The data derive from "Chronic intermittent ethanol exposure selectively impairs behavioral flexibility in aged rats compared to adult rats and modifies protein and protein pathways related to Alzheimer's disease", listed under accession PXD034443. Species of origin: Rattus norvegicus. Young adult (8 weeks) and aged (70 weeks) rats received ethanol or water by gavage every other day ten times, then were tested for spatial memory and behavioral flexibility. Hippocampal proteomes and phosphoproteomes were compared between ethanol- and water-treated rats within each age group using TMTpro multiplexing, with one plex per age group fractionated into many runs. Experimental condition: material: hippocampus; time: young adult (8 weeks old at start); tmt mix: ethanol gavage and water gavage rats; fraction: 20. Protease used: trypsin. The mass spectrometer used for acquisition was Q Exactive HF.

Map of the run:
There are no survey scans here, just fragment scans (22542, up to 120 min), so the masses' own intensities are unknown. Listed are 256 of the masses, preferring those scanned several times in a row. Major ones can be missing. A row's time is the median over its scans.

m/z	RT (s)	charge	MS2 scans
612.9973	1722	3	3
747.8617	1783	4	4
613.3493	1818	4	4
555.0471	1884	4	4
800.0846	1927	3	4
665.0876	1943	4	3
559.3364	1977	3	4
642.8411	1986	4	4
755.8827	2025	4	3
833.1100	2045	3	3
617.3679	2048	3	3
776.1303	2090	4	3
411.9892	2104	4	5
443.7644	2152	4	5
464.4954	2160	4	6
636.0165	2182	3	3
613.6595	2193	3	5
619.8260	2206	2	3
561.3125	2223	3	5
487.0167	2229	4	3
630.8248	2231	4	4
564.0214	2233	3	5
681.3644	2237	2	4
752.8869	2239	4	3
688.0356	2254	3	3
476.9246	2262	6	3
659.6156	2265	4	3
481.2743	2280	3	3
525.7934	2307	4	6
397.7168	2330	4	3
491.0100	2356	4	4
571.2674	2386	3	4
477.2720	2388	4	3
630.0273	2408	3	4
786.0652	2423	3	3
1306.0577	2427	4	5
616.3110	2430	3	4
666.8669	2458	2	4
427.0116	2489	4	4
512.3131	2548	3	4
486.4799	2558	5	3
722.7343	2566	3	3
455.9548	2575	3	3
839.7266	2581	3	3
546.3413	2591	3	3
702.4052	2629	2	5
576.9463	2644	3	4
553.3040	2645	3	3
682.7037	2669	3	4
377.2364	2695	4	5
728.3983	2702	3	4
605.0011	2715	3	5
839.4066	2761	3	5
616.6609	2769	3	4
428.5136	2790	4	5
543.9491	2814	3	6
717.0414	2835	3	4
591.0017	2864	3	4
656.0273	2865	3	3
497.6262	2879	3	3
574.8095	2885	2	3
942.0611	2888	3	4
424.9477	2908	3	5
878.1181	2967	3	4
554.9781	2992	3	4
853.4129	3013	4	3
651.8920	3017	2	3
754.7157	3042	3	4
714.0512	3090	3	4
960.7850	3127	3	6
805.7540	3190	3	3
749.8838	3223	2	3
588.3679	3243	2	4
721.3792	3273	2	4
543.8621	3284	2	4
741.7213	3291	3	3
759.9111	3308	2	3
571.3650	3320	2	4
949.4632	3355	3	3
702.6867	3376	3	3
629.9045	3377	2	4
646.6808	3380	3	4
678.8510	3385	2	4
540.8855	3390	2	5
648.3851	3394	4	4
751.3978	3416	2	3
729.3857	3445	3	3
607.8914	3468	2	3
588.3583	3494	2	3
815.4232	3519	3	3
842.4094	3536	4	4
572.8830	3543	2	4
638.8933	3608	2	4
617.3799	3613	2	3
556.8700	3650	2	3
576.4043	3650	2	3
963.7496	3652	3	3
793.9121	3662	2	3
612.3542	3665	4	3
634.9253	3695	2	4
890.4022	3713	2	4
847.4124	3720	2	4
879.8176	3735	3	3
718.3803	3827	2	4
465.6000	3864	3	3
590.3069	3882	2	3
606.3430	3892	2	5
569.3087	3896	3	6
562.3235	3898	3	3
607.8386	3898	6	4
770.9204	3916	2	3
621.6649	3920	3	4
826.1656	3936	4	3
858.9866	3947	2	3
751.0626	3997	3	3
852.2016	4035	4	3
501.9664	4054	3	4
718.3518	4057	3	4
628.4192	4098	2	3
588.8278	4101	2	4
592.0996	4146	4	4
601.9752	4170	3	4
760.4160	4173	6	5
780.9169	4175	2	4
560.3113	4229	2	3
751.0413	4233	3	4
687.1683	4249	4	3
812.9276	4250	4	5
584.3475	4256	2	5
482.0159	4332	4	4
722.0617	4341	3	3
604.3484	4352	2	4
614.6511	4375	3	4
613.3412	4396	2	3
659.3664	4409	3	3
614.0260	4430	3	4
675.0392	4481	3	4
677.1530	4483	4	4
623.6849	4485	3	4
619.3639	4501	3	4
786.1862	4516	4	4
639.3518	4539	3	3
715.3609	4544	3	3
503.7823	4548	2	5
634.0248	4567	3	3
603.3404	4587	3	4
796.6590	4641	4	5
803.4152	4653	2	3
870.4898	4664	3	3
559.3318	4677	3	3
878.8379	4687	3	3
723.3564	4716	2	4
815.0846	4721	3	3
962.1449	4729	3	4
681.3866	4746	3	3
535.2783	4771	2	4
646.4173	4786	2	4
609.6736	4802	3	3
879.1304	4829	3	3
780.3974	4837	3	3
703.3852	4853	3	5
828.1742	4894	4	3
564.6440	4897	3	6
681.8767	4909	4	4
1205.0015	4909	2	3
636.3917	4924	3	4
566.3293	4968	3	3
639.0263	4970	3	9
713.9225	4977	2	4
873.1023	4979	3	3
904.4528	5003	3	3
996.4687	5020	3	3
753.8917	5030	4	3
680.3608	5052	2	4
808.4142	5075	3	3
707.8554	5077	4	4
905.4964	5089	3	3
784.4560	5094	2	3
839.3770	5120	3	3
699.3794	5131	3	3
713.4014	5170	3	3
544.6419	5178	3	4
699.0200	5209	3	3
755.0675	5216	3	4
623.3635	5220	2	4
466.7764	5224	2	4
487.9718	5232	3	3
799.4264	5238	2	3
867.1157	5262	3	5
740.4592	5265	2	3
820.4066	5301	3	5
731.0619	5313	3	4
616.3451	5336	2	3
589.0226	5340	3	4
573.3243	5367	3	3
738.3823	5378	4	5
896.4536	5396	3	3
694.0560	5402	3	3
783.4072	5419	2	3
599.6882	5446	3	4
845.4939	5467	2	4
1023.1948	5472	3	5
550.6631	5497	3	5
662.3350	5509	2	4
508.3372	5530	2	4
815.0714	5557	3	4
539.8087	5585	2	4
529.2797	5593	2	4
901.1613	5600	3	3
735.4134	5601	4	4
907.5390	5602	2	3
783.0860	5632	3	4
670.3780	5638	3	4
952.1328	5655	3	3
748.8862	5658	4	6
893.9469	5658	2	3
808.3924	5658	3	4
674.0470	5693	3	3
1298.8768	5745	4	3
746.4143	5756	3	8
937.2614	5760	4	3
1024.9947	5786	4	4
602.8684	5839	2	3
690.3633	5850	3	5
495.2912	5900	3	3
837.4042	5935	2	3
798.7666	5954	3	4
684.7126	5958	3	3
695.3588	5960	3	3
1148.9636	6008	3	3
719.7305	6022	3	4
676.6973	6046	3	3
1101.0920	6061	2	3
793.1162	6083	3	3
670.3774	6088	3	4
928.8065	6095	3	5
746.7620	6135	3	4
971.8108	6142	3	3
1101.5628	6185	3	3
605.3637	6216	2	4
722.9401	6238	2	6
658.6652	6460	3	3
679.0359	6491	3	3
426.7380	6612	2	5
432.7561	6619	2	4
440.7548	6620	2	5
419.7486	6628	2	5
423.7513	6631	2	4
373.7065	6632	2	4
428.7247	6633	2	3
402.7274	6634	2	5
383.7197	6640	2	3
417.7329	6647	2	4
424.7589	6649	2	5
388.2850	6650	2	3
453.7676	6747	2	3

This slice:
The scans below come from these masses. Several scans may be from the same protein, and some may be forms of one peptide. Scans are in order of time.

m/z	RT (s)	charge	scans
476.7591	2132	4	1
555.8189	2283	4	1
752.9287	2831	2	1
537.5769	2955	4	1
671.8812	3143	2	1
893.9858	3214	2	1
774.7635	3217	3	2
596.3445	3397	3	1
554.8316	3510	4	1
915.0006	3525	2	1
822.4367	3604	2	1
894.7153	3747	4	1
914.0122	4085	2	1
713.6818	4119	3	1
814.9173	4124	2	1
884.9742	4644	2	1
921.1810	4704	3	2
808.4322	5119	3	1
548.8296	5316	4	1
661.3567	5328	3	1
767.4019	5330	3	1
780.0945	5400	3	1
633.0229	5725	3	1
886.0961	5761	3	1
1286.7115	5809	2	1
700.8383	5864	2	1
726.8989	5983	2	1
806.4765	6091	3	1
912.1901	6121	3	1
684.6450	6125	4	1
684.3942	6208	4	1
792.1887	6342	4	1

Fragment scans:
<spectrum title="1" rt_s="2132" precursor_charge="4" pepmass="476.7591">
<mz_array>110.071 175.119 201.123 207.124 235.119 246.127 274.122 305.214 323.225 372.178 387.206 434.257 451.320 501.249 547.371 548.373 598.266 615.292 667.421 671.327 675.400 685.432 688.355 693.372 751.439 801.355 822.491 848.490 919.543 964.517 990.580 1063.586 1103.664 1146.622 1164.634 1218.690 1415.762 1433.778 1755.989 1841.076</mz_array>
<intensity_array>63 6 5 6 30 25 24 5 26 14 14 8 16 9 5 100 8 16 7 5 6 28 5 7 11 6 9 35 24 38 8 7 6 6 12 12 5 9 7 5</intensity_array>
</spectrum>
Possible identities:
#1 C(cam)LLNNADLAPHHPK(tmtpro) - firm
Explained peaks: y1 451.320, y2 548.373, y3 685.432, y4 822.491, y5 919.543, y6 990.580, y7 1103.664, y8 1218.690, b2 274.122, b3 387.206, b4 501.249, b5 615.292, b7 801.355, y3-H2O 667.421, b5-NH3 598.266, a2 246.127, int PH-CO 207.124, int PH 235.119, int PHH 372.178, imm H 110.071, intact tag 305.214

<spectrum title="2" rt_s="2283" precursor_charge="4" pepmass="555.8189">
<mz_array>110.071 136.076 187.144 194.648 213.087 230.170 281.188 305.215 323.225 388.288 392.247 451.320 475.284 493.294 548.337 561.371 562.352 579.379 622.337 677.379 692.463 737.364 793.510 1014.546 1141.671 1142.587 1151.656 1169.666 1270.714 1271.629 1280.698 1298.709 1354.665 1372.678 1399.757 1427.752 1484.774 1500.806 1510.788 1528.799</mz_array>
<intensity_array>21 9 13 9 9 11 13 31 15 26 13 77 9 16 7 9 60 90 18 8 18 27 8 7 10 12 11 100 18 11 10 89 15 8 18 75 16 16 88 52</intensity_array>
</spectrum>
Possible identities:
#1 (tmtpro)-STEDK(tmtpro)EETIQK(tmtpro) - firm
Explained peaks: y1 451.320, y2 579.379, y3 692.463, y4 793.510, b1 392.247, b2 493.294, b3 622.337, b4 737.364, b5 1169.666, b6 1298.709, b7 1427.752, b8 1528.799, y2-H2O 561.371, y2-NH3 562.352, b2-H2O 475.284, b5-H2O 1151.656, b6-H2O 1280.698, b8-H2O 1510.788, a5 1141.671, a6 1270.714, a7 1399.757, a8 1500.806, int DK(tmtpro) 548.337, int EDK(tmtpro) 677.379, intact tag 305.215

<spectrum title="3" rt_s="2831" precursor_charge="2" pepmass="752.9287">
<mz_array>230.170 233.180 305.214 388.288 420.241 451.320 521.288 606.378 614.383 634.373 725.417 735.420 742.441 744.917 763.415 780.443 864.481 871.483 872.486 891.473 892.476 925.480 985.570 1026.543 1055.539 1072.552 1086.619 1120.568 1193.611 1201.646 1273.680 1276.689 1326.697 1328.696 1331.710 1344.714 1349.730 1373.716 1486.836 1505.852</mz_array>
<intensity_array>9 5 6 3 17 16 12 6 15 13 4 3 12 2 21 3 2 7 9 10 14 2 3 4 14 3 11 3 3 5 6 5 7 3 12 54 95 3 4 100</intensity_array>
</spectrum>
Possible identities:
#1 (tmtpro)-DTIEQYK(tmtpro) - firm
Explained peaks: y1 451.320, y2 614.383, y3 742.441, y4 871.483, b1 420.241, b2 521.288, b3 634.373, b4 763.415, b5 891.473, y3-NH3 725.417, a3 606.378, a4 735.420, intact tag 305.214

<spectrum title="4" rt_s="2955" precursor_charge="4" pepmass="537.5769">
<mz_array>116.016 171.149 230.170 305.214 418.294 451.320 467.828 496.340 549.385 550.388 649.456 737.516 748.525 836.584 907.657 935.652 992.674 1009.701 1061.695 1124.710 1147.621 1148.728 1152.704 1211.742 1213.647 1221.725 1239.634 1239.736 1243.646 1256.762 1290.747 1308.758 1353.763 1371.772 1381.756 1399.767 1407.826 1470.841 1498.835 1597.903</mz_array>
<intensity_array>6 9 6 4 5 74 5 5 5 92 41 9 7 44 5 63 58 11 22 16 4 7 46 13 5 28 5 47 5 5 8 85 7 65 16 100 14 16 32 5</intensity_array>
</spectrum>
Possible identities:
#1 (tmtpro)-K(tmtpro)VVGC(cam)SC(cam)VVVK(tmtpro) - firm
Explained peaks: y1 451.320, y2 550.388, y3 649.456, y4 748.525, b1 737.516, b2 836.584, b3 935.652, b4 992.674, b5 1152.704, b6 1239.736, b7 1399.767, b8 1498.835, b9 1597.903, b6-H2O 1221.725, b7-H2O 1381.756, a3 907.657, a5 1124.710, a6 1211.742, a7 1371.772, a8 1470.841, intact tag 305.214

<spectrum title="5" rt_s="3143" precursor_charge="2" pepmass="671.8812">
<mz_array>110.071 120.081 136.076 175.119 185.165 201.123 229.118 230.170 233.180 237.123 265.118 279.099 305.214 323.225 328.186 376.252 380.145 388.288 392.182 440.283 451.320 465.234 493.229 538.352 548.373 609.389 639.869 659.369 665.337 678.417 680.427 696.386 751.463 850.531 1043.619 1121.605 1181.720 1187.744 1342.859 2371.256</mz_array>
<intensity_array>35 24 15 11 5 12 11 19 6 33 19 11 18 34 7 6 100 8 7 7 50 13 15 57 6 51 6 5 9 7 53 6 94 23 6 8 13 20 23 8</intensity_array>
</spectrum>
Possible identities:
#1 TYDLVAAASK(tmtpro) - firm
Explained peaks: y1 451.320, y2 538.352, y3 609.389, y4 680.427, y5 751.463, y6 850.531, b2 265.118, b3 380.145, b4 493.229, a2 237.123, a4 465.234, int DL-CO 201.123, int DL 229.118, int YD 279.099, int DLV 328.186, int YDL 392.182, imm Y 136.076, intact tag 305.214

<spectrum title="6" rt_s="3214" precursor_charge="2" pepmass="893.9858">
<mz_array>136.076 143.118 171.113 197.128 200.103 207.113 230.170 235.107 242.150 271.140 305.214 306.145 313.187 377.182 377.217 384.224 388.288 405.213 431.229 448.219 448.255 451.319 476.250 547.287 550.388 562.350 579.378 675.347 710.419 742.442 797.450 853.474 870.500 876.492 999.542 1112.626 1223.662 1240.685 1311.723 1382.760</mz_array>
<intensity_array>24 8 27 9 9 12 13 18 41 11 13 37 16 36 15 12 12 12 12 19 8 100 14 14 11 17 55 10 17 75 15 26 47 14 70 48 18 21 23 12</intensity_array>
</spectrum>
Possible identities:
#1 VAAYAAQLEQYQK(tmtpro) - firm
Explained peaks: y1 451.319, y2 579.378, y3 742.442, y4 870.500, y5 999.542, y6 1112.626, y7 1240.685, y8 1311.723, y9 1382.760, b2 171.113, b3 242.150, b4 405.213, b5 476.250, b6 547.287, b7 675.347, y2-NH3 562.350, y4-NH3 853.474, y7-NH3 1223.662, a2 143.118, a4 377.217, a5 448.255, int AQ 200.103, int AY-CO 207.113, int AY 235.107, int AAQ 271.140, int AAY 306.145, int AQL 313.187, int AAYA 377.182, int AAQL 384.224, imm Y 136.076, intact tag 305.214

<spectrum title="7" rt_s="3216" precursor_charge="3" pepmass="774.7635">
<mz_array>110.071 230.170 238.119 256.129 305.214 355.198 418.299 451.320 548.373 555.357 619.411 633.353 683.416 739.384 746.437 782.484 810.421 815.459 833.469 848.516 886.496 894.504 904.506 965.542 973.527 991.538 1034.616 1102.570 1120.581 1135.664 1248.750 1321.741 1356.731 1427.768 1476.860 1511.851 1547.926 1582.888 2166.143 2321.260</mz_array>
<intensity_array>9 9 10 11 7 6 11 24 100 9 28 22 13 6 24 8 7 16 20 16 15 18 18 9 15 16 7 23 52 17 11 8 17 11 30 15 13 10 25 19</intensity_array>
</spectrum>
Possible identities:
#1 (tmtpro)-AEQLSASEPSAVTQAPK(tmtpro) - firm
Explained peaks: y1 451.320, y2 548.373, y3 619.411, y5 848.516, b3 633.353, b4 746.437, b5 833.469, b6 904.506, b7 991.538, b8 1120.581, b5-H2O 815.459, b6-H2O 886.496, b7-H2O 973.527, b8-H2O 1102.570, int PSA-H2O 238.119, int PSA 256.129, int PSAV 355.198, intact tag 305.214

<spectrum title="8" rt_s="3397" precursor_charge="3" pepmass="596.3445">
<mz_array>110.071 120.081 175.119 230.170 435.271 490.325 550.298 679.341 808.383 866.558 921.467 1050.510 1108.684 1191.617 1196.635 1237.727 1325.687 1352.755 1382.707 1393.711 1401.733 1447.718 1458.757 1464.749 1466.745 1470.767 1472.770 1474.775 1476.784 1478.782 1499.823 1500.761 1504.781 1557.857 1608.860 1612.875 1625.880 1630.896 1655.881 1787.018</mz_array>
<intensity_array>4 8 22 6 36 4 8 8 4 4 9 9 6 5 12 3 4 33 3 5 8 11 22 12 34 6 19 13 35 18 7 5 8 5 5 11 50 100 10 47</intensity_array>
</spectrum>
Possible identities:
#1 (tmtpro)-K(tmtpro)ELEEDFIR - firm
Explained peaks: y1 175.119, y3 435.271, y4 550.298, y5 679.341, y6 808.383, y7 921.467, y8 1050.510, b2 866.558, b3^2 490.325, b4 1108.684, b5 1237.727, b6 1352.755, b7 1499.823, prec 1787.018, imm F 120.081

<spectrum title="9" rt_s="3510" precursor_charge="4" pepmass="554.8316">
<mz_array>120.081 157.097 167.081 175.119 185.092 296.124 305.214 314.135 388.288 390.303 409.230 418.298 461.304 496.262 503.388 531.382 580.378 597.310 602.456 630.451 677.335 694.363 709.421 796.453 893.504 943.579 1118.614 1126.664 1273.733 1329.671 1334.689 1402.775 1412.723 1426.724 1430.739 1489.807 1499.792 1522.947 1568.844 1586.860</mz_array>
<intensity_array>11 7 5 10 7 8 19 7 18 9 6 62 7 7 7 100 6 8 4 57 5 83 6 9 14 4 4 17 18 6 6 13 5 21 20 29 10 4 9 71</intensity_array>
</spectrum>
Possible identities:
#1 (tmtpro)-LIVPSEFK(tmtpro)PTSPHR - firm
Explained peaks: y1 175.119, y3 409.230, y4 496.262, y5 597.310, y6 694.363, y7 1126.664, y8 1273.733, y9 1402.775, y10 1489.807, y11 1586.860, b1 418.298, b2 531.382, b3 630.451, b6 943.579, b8 1522.947, y6-NH3 677.335, y11-H2O 1568.844, a1 390.303, a2 503.388, a3 602.456, int PS-CO 157.097, int PS-H2O 167.081, int PS 185.092, int PSE-H2O 296.124, int PSE 314.135, int FK(tmtpro) 580.378, int EFK(tmtpro) 709.421, int SEFK(tmtpro) 796.453, int PSEFK(tmtpro) 893.504, imm F 120.081, intact tag 305.214

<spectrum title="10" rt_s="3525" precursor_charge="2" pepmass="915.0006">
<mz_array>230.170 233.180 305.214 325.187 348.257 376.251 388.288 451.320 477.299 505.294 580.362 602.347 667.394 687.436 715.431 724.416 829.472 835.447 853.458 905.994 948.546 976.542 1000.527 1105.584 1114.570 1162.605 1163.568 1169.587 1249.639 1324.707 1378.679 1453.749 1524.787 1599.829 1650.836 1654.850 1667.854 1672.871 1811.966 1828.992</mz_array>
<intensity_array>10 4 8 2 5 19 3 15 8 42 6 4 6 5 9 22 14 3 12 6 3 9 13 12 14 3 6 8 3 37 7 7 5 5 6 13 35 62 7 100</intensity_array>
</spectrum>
Possible identities:
#1 (tmtpro)-AEPLNFEGSEK(tmtpro) - firm
Explained peaks: y1 451.320, y2 580.362, y3 667.394, y4 724.416, y5 853.458, y6 1000.527, y7 1114.570, y9 1324.707, y10 1453.749, b1 376.251, b2 505.294, b3 602.347, b4 715.431, b5 829.472, b6 976.542, b7 1105.584, b8 1162.605, b9 1249.639, b10 1378.679, y5-H2O 835.447, a1 348.257, a2 477.299, a4 687.436, a6 948.546, prec-H2O^2 905.994, prec 1828.992, int PLN 325.187, intact tag 305.214

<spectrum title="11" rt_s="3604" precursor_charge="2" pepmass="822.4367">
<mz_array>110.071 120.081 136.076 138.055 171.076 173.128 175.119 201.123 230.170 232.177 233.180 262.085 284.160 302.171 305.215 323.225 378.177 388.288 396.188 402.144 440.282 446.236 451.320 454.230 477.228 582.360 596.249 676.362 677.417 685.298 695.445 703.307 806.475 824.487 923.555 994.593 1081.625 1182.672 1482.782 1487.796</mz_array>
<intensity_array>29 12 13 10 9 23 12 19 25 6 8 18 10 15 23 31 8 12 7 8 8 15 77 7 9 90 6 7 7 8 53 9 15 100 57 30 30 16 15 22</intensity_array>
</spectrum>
Possible identities:
#1 SLTC(cam)TSAVEIMK(tmtpro) - firm
Explained peaks: y1 451.320, y2 582.360, y3 695.445, y4 824.487, y5 923.555, y6 994.593, y7 1081.625, y8 1182.672, b2 201.123, b3 302.171, y4-H2O 806.475, b3-H2O 284.160, b7-H2O 703.307, a2 173.128, int TC(cam) 262.085, intact tag 305.215

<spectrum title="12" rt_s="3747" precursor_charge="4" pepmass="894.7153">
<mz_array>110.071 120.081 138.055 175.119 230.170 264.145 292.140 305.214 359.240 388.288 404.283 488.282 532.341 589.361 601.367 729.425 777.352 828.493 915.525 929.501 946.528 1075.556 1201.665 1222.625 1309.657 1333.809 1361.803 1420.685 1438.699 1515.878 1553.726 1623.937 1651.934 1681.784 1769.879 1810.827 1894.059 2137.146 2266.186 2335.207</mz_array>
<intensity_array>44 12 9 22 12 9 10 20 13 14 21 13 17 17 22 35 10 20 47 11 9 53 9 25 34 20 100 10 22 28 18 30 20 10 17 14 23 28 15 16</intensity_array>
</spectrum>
Possible identities:
#1 (tmtpro)-VQGPENK(tmtpro)PGHLEQDESFC(cam)SVQLELAR - firm
Explained peaks: y1 175.119, y3 359.240, y4 488.282, y5 601.367, y6 729.425, y7 828.493, y8 915.525, y9 1075.556, y10 1222.625, y11 1309.657, y12 1438.699, y13 1553.726, y14 1681.784, y15 1810.827, b1 404.283, b2 532.341, b3 589.361, b6 929.501, b7 1361.803, b9 1515.878, y12-H2O 1420.685, a7 1333.809, int PGH 292.140, imm H 110.071, imm F 120.081, intact tag 305.214

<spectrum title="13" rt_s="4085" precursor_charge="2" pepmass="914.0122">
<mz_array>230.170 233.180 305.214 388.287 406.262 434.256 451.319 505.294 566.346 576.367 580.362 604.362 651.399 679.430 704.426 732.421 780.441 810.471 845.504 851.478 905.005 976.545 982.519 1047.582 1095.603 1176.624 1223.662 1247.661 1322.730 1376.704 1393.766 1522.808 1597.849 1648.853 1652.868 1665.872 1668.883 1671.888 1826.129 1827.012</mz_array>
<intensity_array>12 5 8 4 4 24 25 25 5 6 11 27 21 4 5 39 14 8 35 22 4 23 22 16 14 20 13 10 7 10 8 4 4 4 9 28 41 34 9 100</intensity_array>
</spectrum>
Possible identities:
#1 (tmtpro)-EAVQLMAEAEK(tmtpro) - firm
Explained peaks: y1 451.319, y2 580.362, y3 651.399, y4 780.441, y5 851.478, y6 982.519, y7 1095.603, y8 1223.662, y9 1322.730, y10 1393.766, b1 434.256, b2 505.294, b3 604.362, b4 732.421, b5 845.504, b6 976.545, b7 1047.582, b8 1176.624, b9 1247.661, b10 1376.704, a1 406.262, a3 576.367, a4 704.426, prec-H2O^2 905.005, prec 1827.012, intact tag 305.214

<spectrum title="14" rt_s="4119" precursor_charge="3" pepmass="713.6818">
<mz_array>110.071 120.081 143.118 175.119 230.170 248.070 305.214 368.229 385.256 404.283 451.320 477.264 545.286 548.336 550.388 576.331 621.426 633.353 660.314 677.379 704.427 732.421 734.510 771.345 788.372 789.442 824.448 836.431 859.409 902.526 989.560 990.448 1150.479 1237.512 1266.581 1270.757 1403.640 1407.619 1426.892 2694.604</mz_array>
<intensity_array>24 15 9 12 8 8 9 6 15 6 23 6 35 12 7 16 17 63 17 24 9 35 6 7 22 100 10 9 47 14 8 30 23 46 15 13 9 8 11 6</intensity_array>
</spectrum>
Possible identities:
#1 (tmtpro)-DGVGVGISC(cam)MAQDC(cam)PLR - firm
Explained peaks: y1 175.119, y3 385.256, y4 545.286, y5 660.314, y6 788.372, y7 859.409, y8 990.448, y9 1150.479, y10 1237.512, y12 1407.619, b2 477.264, b3 576.331, b4 633.353, b5 732.421, b6 789.442, b7 902.526, b8 989.560, y3-NH3 368.229, y6-NH3 771.345, a3 548.336, a5 704.427, int SC(cam) 248.070, intact tag 305.214

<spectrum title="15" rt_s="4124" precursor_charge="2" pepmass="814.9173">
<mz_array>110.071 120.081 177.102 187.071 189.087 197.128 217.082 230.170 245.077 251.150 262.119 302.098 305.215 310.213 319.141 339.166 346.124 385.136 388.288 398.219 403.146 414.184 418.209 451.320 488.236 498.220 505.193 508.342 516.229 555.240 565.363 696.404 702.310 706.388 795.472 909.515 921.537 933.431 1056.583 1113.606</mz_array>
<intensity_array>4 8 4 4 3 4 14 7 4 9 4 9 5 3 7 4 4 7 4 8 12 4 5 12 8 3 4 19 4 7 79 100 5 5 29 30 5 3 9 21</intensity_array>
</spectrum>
Possible identities:
#1 TDEGLGFNVMGGK(tmtpro) - firm
Explained peaks: y1 451.320, y2 508.342, y3 565.363, y4 696.404, y5 795.472, y6 909.515, y7 1056.583, y8 1113.606, b2 217.082, b3 346.124, b4 403.146, b5 516.229, b9 933.431, b4-H2O 385.136, b5-H2O 498.220, b6-H2O 555.240, b7-H2O 702.310, a2 189.087, a5 488.236, int EG 187.071, int DE 245.077, int FN 262.119, int DEG 302.098, int GFN 319.141, int GFNV 418.209, imm F 120.081, intact tag 305.215

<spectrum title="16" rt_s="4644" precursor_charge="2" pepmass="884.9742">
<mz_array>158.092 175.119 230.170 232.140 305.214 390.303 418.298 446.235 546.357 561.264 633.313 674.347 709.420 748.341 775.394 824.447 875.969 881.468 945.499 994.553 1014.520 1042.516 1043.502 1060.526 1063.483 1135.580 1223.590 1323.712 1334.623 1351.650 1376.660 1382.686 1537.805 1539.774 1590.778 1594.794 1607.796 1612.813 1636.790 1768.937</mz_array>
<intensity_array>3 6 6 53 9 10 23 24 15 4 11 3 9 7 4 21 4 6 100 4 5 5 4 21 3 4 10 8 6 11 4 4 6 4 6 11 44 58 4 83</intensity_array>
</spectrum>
Possible identities:
#1 (tmtpro)-IQYN(deam)GLTLDVDGR - firm
Explained peaks: y1 175.119, y2 232.140, y4 446.235, y5 561.264, y6 674.347, y7 775.394, y9 945.499, y10 1060.526, y11 1223.590, y12 1351.650, b1 418.298, b2 546.357, b3 709.420, b4 824.447, b5 881.468, b6 994.553, b9 1323.712, b11 1537.805, y1-NH3 158.092, y10-H2O 1042.516, y10-NH3 1043.502, y12-NH3 1334.623, a1 390.303, prec-H2O^2 875.969, prec 1768.937, intact tag 305.214

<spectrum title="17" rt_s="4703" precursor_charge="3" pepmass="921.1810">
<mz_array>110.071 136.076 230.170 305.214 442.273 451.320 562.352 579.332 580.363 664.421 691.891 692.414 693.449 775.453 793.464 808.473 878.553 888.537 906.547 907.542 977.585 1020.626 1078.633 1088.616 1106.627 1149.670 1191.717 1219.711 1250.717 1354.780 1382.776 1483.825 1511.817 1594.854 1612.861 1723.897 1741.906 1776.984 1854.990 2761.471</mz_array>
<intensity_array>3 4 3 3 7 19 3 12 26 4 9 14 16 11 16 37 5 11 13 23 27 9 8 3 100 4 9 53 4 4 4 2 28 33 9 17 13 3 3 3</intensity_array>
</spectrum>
Possible identities:
#1 (tmtpro)-HHITIAEIYETELVDIEK(tmtpro) - firm
Explained peaks: y1 451.320, y2 580.363, y3 693.449, y4 808.473, y5 907.542, y6 1020.626, y7 1149.670, y8 1250.717, b1 442.273, b2 579.332, b3 692.414, b4 793.464, b5 906.547, b6 977.585, b7 1106.627, b8 1219.711, b9 1382.776, b9^2 691.891, b10 1511.817, b11 1612.861, b12 1741.906, b13 1854.990, y2-H2O 562.352, b4-H2O 775.453, b5-H2O 888.537, b7-H2O 1088.616, b11-H2O 1594.854, b12-H2O 1723.897, a3 664.421, a5 878.553, a7 1078.633, a8 1191.717, a9 1354.780, a10 1483.825, imm H 110.071, imm Y 136.076, intact tag 305.214

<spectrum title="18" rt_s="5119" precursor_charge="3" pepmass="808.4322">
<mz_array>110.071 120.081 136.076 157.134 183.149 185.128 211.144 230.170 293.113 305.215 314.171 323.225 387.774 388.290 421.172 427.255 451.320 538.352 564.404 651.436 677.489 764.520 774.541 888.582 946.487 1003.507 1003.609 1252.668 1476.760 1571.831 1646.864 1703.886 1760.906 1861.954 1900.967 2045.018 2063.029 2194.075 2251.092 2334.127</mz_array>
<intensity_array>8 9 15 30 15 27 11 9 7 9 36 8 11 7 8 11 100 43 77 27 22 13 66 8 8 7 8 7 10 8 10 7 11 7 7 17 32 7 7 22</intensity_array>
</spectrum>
Possible identities:
#1 AIEIYEQVGANTMDNPLLK(tmtpro) - firm
Explained peaks: y1 451.320, y2 564.404, y3 677.489, y4 774.541, y4^2 387.774, y5 888.582, y6 1003.609, b2 185.128, b3 314.171, b4 427.255, b8 946.487, b9 1003.507, a2 157.134, int PL-CO 183.149, int PL 211.144, int YE 293.113, int YEQ 421.172, imm Y 136.076, intact tag 305.215

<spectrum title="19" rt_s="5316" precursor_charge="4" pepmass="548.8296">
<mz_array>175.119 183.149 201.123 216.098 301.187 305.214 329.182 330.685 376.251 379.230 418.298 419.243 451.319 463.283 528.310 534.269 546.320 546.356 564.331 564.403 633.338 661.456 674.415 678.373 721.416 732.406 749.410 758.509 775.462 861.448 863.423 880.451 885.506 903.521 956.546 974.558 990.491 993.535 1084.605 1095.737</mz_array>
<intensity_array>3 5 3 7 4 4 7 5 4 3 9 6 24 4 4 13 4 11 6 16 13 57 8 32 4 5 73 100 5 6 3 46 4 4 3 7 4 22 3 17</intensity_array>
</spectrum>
Possible identities:
#1 (tmtpro)-ASTNAMLISAGLPPLK(tmtpro) - firm
Explained peaks: y1 451.319, y2 564.403, y3 661.456, y4 758.509, b1 376.251, b2 463.283, b3 564.331, b4 678.373, b5 749.410, b6 880.451, b7 993.535, b3-H2O 546.320, b6-NH3 863.423, a5 721.416, int IS 201.123, int TN 216.098, int ISAG 329.182, intact tag 305.214

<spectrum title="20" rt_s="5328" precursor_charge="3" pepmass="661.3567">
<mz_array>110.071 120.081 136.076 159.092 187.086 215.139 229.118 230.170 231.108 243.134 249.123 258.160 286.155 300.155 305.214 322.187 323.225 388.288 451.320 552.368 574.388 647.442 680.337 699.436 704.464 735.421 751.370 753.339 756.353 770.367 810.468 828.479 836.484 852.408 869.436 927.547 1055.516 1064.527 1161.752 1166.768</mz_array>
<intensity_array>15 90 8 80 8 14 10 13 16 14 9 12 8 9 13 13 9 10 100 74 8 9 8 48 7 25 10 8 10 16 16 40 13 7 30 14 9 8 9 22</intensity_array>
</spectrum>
Possible identities:
#1 IEGLDQNVWVEFTK(tmtpro) - firm
Explained peaks: y1 451.320, y2 552.368, y3 699.436, y4 828.479, y5 927.547, b2 243.134, b3 300.155, b7 770.367, b8 869.436, b9 1055.516, y4-H2O 810.468, b7-NH3 753.339, b8-NH3 852.408, a2 215.139, int LD 229.118, int FT 249.123, int VW-CO 258.160, int VW 286.155, imm F 120.081, imm W 159.092, intact tag 305.214

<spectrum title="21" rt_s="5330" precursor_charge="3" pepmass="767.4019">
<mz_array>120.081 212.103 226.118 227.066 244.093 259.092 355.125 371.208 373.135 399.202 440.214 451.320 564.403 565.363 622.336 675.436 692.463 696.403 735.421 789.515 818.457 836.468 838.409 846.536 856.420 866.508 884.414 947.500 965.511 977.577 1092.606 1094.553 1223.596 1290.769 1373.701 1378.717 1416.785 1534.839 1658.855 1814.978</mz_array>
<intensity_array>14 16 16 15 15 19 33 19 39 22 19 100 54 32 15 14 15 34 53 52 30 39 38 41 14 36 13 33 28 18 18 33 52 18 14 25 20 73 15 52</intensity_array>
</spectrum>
Possible identities:
#1 EDQLPPGFPNIDMGPQLK(tmtpro) - firm
Explained peaks: y1 451.320, y2 564.403, y3 692.463, y4 789.515, y5 846.536, y6 977.577, y7 1092.606, y10 1416.785, y14 1814.978, b3 373.135, b8 884.414, y3-NH3 675.436, b2-H2O 227.066, b3-H2O 355.125, a8 856.420, int PN 212.103, int PQ 226.118, int DQ 244.093, int PPGF 399.202, int PNID 440.214, imm F 120.081

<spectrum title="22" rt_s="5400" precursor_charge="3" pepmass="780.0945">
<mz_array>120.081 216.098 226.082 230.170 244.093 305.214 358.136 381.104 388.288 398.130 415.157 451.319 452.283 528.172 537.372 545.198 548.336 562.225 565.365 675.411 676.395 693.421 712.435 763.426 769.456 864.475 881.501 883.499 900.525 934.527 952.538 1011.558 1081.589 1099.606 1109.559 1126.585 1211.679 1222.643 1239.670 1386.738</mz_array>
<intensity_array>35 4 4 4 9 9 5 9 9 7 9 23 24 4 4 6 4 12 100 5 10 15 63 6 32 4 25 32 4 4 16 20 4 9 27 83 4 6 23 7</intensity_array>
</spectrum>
Possible identities:
#1 (tmtpro)-FIFGNQDLFATSQNK(tmtpro) - firm
Explained peaks: y1 451.319, y3 693.421, y5 881.501, y6 952.538, y7 1099.606, b1 452.283, b2 565.365, b3 712.435, b4 769.456, b5 883.499, b6 1011.558, b7 1126.585, b8 1239.670, b9 1386.738, y2-NH3 548.336, y3-H2O 675.411, y3-NH3 676.395, y4-NH3 763.426, y5-NH3 864.475, y6-H2O 934.527, y7-H2O 1081.589, b7-NH3 1109.559, b8-NH3 1222.643, a2 537.372, a8 1211.679, int SQ 216.098, int QD 244.093, int NQD 358.136, int GNQD 415.157, imm F 120.081, intact tag 305.214

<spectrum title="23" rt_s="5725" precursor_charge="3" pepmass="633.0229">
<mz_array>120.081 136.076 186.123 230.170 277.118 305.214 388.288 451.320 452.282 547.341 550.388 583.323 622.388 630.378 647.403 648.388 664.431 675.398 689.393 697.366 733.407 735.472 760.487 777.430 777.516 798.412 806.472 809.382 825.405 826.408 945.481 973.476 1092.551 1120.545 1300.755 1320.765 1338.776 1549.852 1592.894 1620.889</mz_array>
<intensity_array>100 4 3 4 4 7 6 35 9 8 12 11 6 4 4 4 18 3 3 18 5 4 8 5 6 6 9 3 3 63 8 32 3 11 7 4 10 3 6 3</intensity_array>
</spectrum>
Possible identities:
#1 (tmtpro)-FMNEFFLNVK(tmtpro) - firm
Explained peaks: y1 451.320, y2 550.388, y3 664.431, y4 777.516, b1 452.282, b2 583.323, b3 697.366, b4 826.408, b5 973.476, b6 1120.545, y3-NH3 647.403, y4-NH3 760.487, b4-NH3 809.382, a4 798.412, a5 945.481, a6 1092.551, int EF 277.118, imm F 120.081, intact tag 305.214

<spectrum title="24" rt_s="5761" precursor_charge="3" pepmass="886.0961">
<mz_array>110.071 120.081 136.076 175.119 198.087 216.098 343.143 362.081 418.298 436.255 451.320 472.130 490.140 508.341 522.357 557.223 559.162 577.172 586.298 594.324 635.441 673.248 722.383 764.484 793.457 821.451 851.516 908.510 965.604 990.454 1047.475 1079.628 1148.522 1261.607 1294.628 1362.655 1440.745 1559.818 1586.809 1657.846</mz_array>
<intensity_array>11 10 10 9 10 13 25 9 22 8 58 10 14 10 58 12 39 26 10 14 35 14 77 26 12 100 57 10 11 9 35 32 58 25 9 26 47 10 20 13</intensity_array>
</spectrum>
Possible identities:
#1 (tmtpro)-MSAQVPMNMTITGC(cam)MLTFYR - firm
Explained peaks: y1 175.119, y4 586.298, y7 990.454, y8 1047.475, y9 1148.522, y10 1261.607, y11 1362.655, b1 436.255, b3 594.324, b4 722.383, b5 821.451, b9 1294.628, a5 793.457, int PMN 343.143, imm F 120.081, imm Y 136.076

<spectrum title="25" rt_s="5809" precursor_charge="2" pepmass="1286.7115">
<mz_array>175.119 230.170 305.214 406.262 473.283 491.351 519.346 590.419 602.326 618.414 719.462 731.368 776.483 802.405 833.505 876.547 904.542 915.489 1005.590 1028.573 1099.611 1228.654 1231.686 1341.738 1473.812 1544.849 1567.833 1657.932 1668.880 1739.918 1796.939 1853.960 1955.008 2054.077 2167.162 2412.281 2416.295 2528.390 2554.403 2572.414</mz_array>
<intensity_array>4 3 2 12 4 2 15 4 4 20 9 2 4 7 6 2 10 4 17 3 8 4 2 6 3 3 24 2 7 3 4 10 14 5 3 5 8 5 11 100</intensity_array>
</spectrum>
Possible identities:
#1 (tmtpro)-TLVTGGATPELEALIAEENALR - firm
Explained peaks: y1 175.119, y4 473.283, y5 602.326, y6 731.368, y7 802.405, y8 915.489, y9 1028.573, y10 1099.611, y11 1228.654, y12 1341.738, y14 1567.833, y15 1668.880, y16 1739.918, y17 1796.939, y18 1853.960, y19 1955.008, y20 2054.077, y21 2167.162, b1 406.262, b2 519.346, b3 618.414, b4 719.462, b5 776.483, b6 833.505, b7 904.542, b8 1005.590, b10 1231.686, b12 1473.812, b13 1544.849, b14 1657.932, a2 491.351, a3 590.419, a7 876.547, prec 2572.414, intact tag 305.214

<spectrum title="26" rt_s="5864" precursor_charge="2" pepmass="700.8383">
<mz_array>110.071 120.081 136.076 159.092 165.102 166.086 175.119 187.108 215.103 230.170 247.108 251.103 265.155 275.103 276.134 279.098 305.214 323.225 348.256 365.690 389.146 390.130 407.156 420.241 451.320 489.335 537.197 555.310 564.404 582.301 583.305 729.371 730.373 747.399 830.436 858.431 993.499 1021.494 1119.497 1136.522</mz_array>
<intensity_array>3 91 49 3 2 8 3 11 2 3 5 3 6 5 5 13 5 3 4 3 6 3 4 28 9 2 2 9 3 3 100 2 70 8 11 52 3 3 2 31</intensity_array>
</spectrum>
Possible identities:
#1 (tmtpro)-DYFQYDVF - firm
Explained peaks: y1 166.086, y2 265.155, b1 420.241, b2 583.305, b3 730.373, b4 858.431, b5 1021.494, b6 1136.522, b6-NH3 1119.497, a2 555.310, a4 830.436, a5 993.499, int DV-CO 187.108, int DV 215.103, int YD-CO 251.103, int FQ 276.134, int YD 279.098, int QYD 407.156, imm F 120.081, imm Y 136.076, intact tag 305.214

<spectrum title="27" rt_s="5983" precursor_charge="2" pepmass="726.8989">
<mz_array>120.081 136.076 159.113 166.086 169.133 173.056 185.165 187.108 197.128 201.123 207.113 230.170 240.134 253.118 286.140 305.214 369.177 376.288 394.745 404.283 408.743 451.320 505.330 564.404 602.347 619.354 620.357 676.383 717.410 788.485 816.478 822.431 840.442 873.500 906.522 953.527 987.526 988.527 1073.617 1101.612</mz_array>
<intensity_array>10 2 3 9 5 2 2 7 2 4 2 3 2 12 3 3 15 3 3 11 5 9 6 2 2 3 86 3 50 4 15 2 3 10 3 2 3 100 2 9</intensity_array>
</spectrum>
Possible identities:
#1 (tmtpro)-VTDPVGDIVSF - firm
Explained peaks: y1 166.086, y2 253.118, b1 404.283, b2 505.330, b3 620.357, b4 717.410, b5 816.478, b6 873.500, b7 988.527, b8 1101.612, b3-H2O 602.347, a1 376.288, a5 788.485, a8 1073.617, int VS-CO 159.113, int PV-CO 169.133, int GD 173.056, int VS 187.108, int PV 197.128, int GDI 286.140, int DPVG 369.177, imm F 120.081, intact tag 305.214

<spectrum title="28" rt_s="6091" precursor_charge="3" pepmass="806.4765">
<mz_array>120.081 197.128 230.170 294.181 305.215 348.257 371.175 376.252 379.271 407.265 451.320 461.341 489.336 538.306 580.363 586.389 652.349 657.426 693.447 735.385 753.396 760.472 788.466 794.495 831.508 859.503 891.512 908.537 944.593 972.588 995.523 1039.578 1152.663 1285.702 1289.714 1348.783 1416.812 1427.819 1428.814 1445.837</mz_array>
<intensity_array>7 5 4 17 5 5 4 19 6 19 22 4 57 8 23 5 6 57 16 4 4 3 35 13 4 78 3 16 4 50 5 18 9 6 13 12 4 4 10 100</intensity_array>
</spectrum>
Possible identities:
#1 (tmtpro)-AIPAMAIPPVIMNTLEK(tmtpro) - firm
Explained peaks: y1 451.320, y2 580.363, y3 693.447, y4 794.495, y5 908.537, y6 1039.578, y7 1152.663, y9 1348.783, y10 1445.837, b1 376.252, b2 489.336, b3 586.389, b4 657.426, b5 788.466, b6 859.503, b7 972.588, y5-NH3 891.512, y10-H2O 1427.819, y10-NH3 1428.814, a1 348.257, a2 461.341, a5 760.472, a6 831.508, a7 944.593, int PV 197.128, int PPV 294.181, int PAMA 371.175, int IPPV 407.265, int PPVIM 538.306, int PPVIMN 652.349, intact tag 305.215

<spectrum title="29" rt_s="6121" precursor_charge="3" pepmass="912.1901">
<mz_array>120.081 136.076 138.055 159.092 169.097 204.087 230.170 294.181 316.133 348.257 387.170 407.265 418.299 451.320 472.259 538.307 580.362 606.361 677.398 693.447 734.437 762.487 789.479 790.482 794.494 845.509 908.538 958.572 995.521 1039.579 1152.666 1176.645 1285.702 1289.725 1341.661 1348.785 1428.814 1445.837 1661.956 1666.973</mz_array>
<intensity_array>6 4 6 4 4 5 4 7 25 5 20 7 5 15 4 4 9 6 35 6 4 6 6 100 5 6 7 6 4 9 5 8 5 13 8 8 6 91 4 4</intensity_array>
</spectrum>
Relative to scan 28, the neutral mass is about 317.14 Da heavier. The peaks in common include scan 28's y2, y3, y4, y5, y6, y7, y9 and y10. Shifted by that mass: that scan's b6 to 1176.645 (b9 here), b7 to 1289.725 (b10 here).
Possible identities:
#1 (tmtpro)-IGMAIPAM(ox)AIPPVIMNTLEK(tmtpro) - firm
Explained peaks: y1 451.320, y2 580.362, y3 693.447, y4 794.494, y5 908.538, y6 1039.579, y7 1152.666, y9 1348.785, y10 1445.837, b1 418.299, b3 606.361, b4 677.398, b5 790.482, b7 958.572, b9 1176.645, b10 1289.725, y10-NH3 1428.814, a5 762.487, int PA 169.097, int PPV 294.181, int PAM(ox) 316.133, int PAM(ox)A 387.170, int IPPV 407.265, int PPVIM 538.307

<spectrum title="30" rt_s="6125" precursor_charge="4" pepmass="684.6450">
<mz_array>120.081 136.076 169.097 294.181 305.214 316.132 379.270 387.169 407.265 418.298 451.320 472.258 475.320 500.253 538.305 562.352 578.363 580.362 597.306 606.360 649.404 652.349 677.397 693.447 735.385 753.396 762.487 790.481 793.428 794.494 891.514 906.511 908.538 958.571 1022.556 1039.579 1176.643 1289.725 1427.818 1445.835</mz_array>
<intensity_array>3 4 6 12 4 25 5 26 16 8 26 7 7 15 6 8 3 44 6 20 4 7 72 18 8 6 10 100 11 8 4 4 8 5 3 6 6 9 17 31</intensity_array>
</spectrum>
Possible identities:
#1 (tmtpro)-IGMAIPAM(ox)AIPPVIMNTLEK(tmtpro) isolated at M+1 - firm
Explained peaks: y1 451.320, y2 580.362, y3 693.447, y4 794.494, y5 908.538, y6 1039.579, y10 1445.835, b1 418.298, b2 475.320, b3 606.360, b4 677.397, b5 790.481, b7 958.571, b9 1176.643, b10 1289.725, y2-H2O 562.352, y5-NH3 891.514, y6-NH3 1022.556, y10-H2O 1427.818, a3 578.363, a4 649.404, a5 762.487, int PA 169.097, int PPV 294.181, int PAM(ox) 316.132, int PAM(ox)A 387.169, int IPPV 407.265, int PAM(ox)AI 500.253, int PPVIM 538.305, int PAM(ox)AIP 597.306, int PPVIMN 652.349, intact tag 305.214

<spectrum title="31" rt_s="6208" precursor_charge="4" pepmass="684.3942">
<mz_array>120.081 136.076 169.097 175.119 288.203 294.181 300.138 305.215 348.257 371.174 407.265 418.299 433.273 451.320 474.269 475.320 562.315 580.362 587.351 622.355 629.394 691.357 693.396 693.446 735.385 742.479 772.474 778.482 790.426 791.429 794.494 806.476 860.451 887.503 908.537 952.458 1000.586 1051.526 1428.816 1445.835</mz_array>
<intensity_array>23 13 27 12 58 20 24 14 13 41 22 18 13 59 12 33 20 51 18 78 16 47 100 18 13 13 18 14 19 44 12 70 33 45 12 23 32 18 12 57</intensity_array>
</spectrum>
The same neutral mass as scan 29, at another charge. A modification may sit on another residue here, which would move the fragments between the two sites. Recurring here: scan 29's b1, y1, y2, y3, y4, y5 and y10.
Possible identities:
#1 (tmtpro)-IGM(ox)AIPAMAIPPVIMNTLEK(tmtpro) - firm
Explained peaks: y1 451.320, y2 580.362, y3 693.446, y4 794.494, y5 908.537, y10 1445.835, b1 418.299, b2 475.320, b3 622.355, b4 693.396, b5 806.476, y10-NH3 1428.816, b4-CH4SO 629.394, b5-CH4SO 742.479, a5 778.482, int PA 169.097, int PPV 294.181, int PAM 300.138, int PAMA 371.174, int IPPV 407.265, intact tag 305.215
Further peaks fit a co-eluting peptide: (tmtpro)-QEEVC(cam)VIDALLADIR (3+), giving y1 175.119, y2 288.203, y4 474.269, b2 562.315, y5 587.351, b3 691.357, b4 790.426

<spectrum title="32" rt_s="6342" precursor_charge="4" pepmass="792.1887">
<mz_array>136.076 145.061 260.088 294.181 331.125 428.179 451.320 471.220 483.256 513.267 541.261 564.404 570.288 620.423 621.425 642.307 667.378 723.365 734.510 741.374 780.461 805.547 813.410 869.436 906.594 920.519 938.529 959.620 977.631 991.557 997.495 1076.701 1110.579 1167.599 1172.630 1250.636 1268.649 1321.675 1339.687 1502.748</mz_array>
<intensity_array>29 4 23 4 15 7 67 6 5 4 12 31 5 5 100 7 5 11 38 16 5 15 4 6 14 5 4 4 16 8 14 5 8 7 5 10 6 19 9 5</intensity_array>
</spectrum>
Possible identities:
#1 SGDAPITVQQLGTAYVSATTGAVATALGLK(tmtpro) - firm
Explained peaks: y1 451.320, y2 564.404, y3 621.425, y4 734.510, y5 805.547, y6 906.594, y7 977.631, y8 1076.701, b2 145.061, b3 260.088, b4 331.125, b5 428.179, b6 541.261, b7 642.307, b8 741.374, b9 869.436, b10 997.495, b11 1110.579, b12 1167.599, b13 1268.649, b14 1339.687, b15 1502.748, y7-H2O 959.620, y18-NH3^2 991.557, b8-H2O 723.365, b13-H2O 1250.636, b14-H2O 1321.675, a6 513.267, int PITVQQ 667.378, imm Y 136.076

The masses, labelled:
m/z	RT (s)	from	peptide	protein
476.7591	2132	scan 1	C(cam)LLNNADLAPHHPK(tmtpro)	Ptprs
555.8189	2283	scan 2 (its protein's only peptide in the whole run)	(tmtpro)-STEDK(tmtpro)EETIQK(tmtpro)	Polr3gl (rests on one peptide)
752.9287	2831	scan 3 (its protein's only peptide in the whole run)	(tmtpro)-DTIEQYK(tmtpro)	Myo1d (rests on one peptide)
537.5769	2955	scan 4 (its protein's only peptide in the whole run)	(tmtpro)-K(tmtpro)VVGC(cam)SC(cam)VVVK(tmtpro)	Rps12 (rests on one peptide)
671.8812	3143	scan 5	TYDLVAAASK(tmtpro)	Gucy1b1
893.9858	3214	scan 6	VAAYAAQLEQYQK(tmtpro)	Napb
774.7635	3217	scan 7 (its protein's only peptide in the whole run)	(tmtpro)-AEQLSASEPSAVTQAPK(tmtpro)	Parg (rests on one peptide)
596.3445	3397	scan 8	(tmtpro)-K(tmtpro)ELEEDFIR	Cotl1
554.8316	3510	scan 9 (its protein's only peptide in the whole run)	(tmtpro)-LIVPSEFK(tmtpro)PTSPHR	Slc4a4 (rests on one peptide)
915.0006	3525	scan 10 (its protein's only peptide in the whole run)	(tmtpro)-AEPLNFEGSEK(tmtpro)	Hexb (rests on one peptide)
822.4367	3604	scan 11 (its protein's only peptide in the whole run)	SLTC(cam)TSAVEIMK(tmtpro)	Rps6ka5 (rests on one peptide)
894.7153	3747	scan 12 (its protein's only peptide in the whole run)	(tmtpro)-VQGPENK(tmtpro)PGHLEQDESFC(cam)SVQLELAR	Ssh2 (rests on one peptide)
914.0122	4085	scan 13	(tmtpro)-EAVQLMAEAEK(tmtpro)	Napb
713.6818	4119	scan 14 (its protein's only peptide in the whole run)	(tmtpro)-DGVGVGISC(cam)MAQDC(cam)PLR	Arih2 (rests on one peptide)
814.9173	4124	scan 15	TDEGLGFNVMGGK(tmtpro)	Lin7a
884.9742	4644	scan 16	(tmtpro)-IQYN(deam)GLTLDVDGR	Ptprs
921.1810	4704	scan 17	(tmtpro)-HHITIAEIYETELVDIEK(tmtpro)	Napb
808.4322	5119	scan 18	AIEIYEQVGANTMDNPLLK(tmtpro)	Napb
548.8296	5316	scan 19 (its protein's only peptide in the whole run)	(tmtpro)-ASTNAMLISAGLPPLK(tmtpro)	Dhx15 (rests on one peptide)
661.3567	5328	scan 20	IEGLDQNVWVEFTK(tmtpro)	Kyat3
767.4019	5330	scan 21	EDQLPPGFPNIDMGPQLK(tmtpro)	Ptprs
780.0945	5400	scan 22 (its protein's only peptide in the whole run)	(tmtpro)-FIFGNQDLFATSQNK(tmtpro)	Itch (rests on one peptide)
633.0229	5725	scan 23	(tmtpro)-FMNEFFLNVK(tmtpro)	Cars1
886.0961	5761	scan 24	(tmtpro)-MSAQVPMNMTITGC(cam)MLTFYR	Sfxn3
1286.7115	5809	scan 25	(tmtpro)-TLVTGGATPELEALIAEENALR	Kcnma1
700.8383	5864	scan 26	(tmtpro)-DYFQYDVF	Cars1
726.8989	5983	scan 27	(tmtpro)-VTDPVGDIVSF	Faf2
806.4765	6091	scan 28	(tmtpro)-AIPAMAIPPVIMNTLEK(tmtpro)	Sfxn3
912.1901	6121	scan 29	(tmtpro)-IGMAIPAM(ox)AIPPVIMNTLEK(tmtpro)	Sfxn3
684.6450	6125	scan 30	(tmtpro)-IGMAIPAM(ox)AIPPVIMNTLEK(tmtpro) isolated at M+1	Sfxn3
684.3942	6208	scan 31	(tmtpro)-IGM(ox)AIPAMAIPPVIMNTLEK(tmtpro)	Sfxn3
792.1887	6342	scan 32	SGDAPITVQQLGTAYVSATTGAVATALGLK(tmtpro)	Sfxn3

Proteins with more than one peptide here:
- Scans 1, 16 and 21: 3 peptides of Receptor-type tyrosine-protein phosphatase S (Ptprs, Q64605). These scans cover residues 127-144, 1043-1055 and 1298-1311 of its 1907 residues.
- Scans 6, 13, 17 and 18: 4 peptides of Beta-soluble NSF attachment protein (Napb, P85969). These scans cover residues 9-19, 123-140 and 167-198 of its 297 residues.
- Scans 23 and 26: 2 peptides of Cysteine--tRNA ligase, cytoplasmic (Cars1, A6HYC6). These scans cover residues 166-173 and 541-550 of its 831 residues.
- Scans 24, 28, 29, 30, 31 and 32: 4 peptides of Sideroflexin-3 (Sfxn3, Q9JHY2). These scans cover residues 92-111, 136-165 and 233-252 of its 321 residues.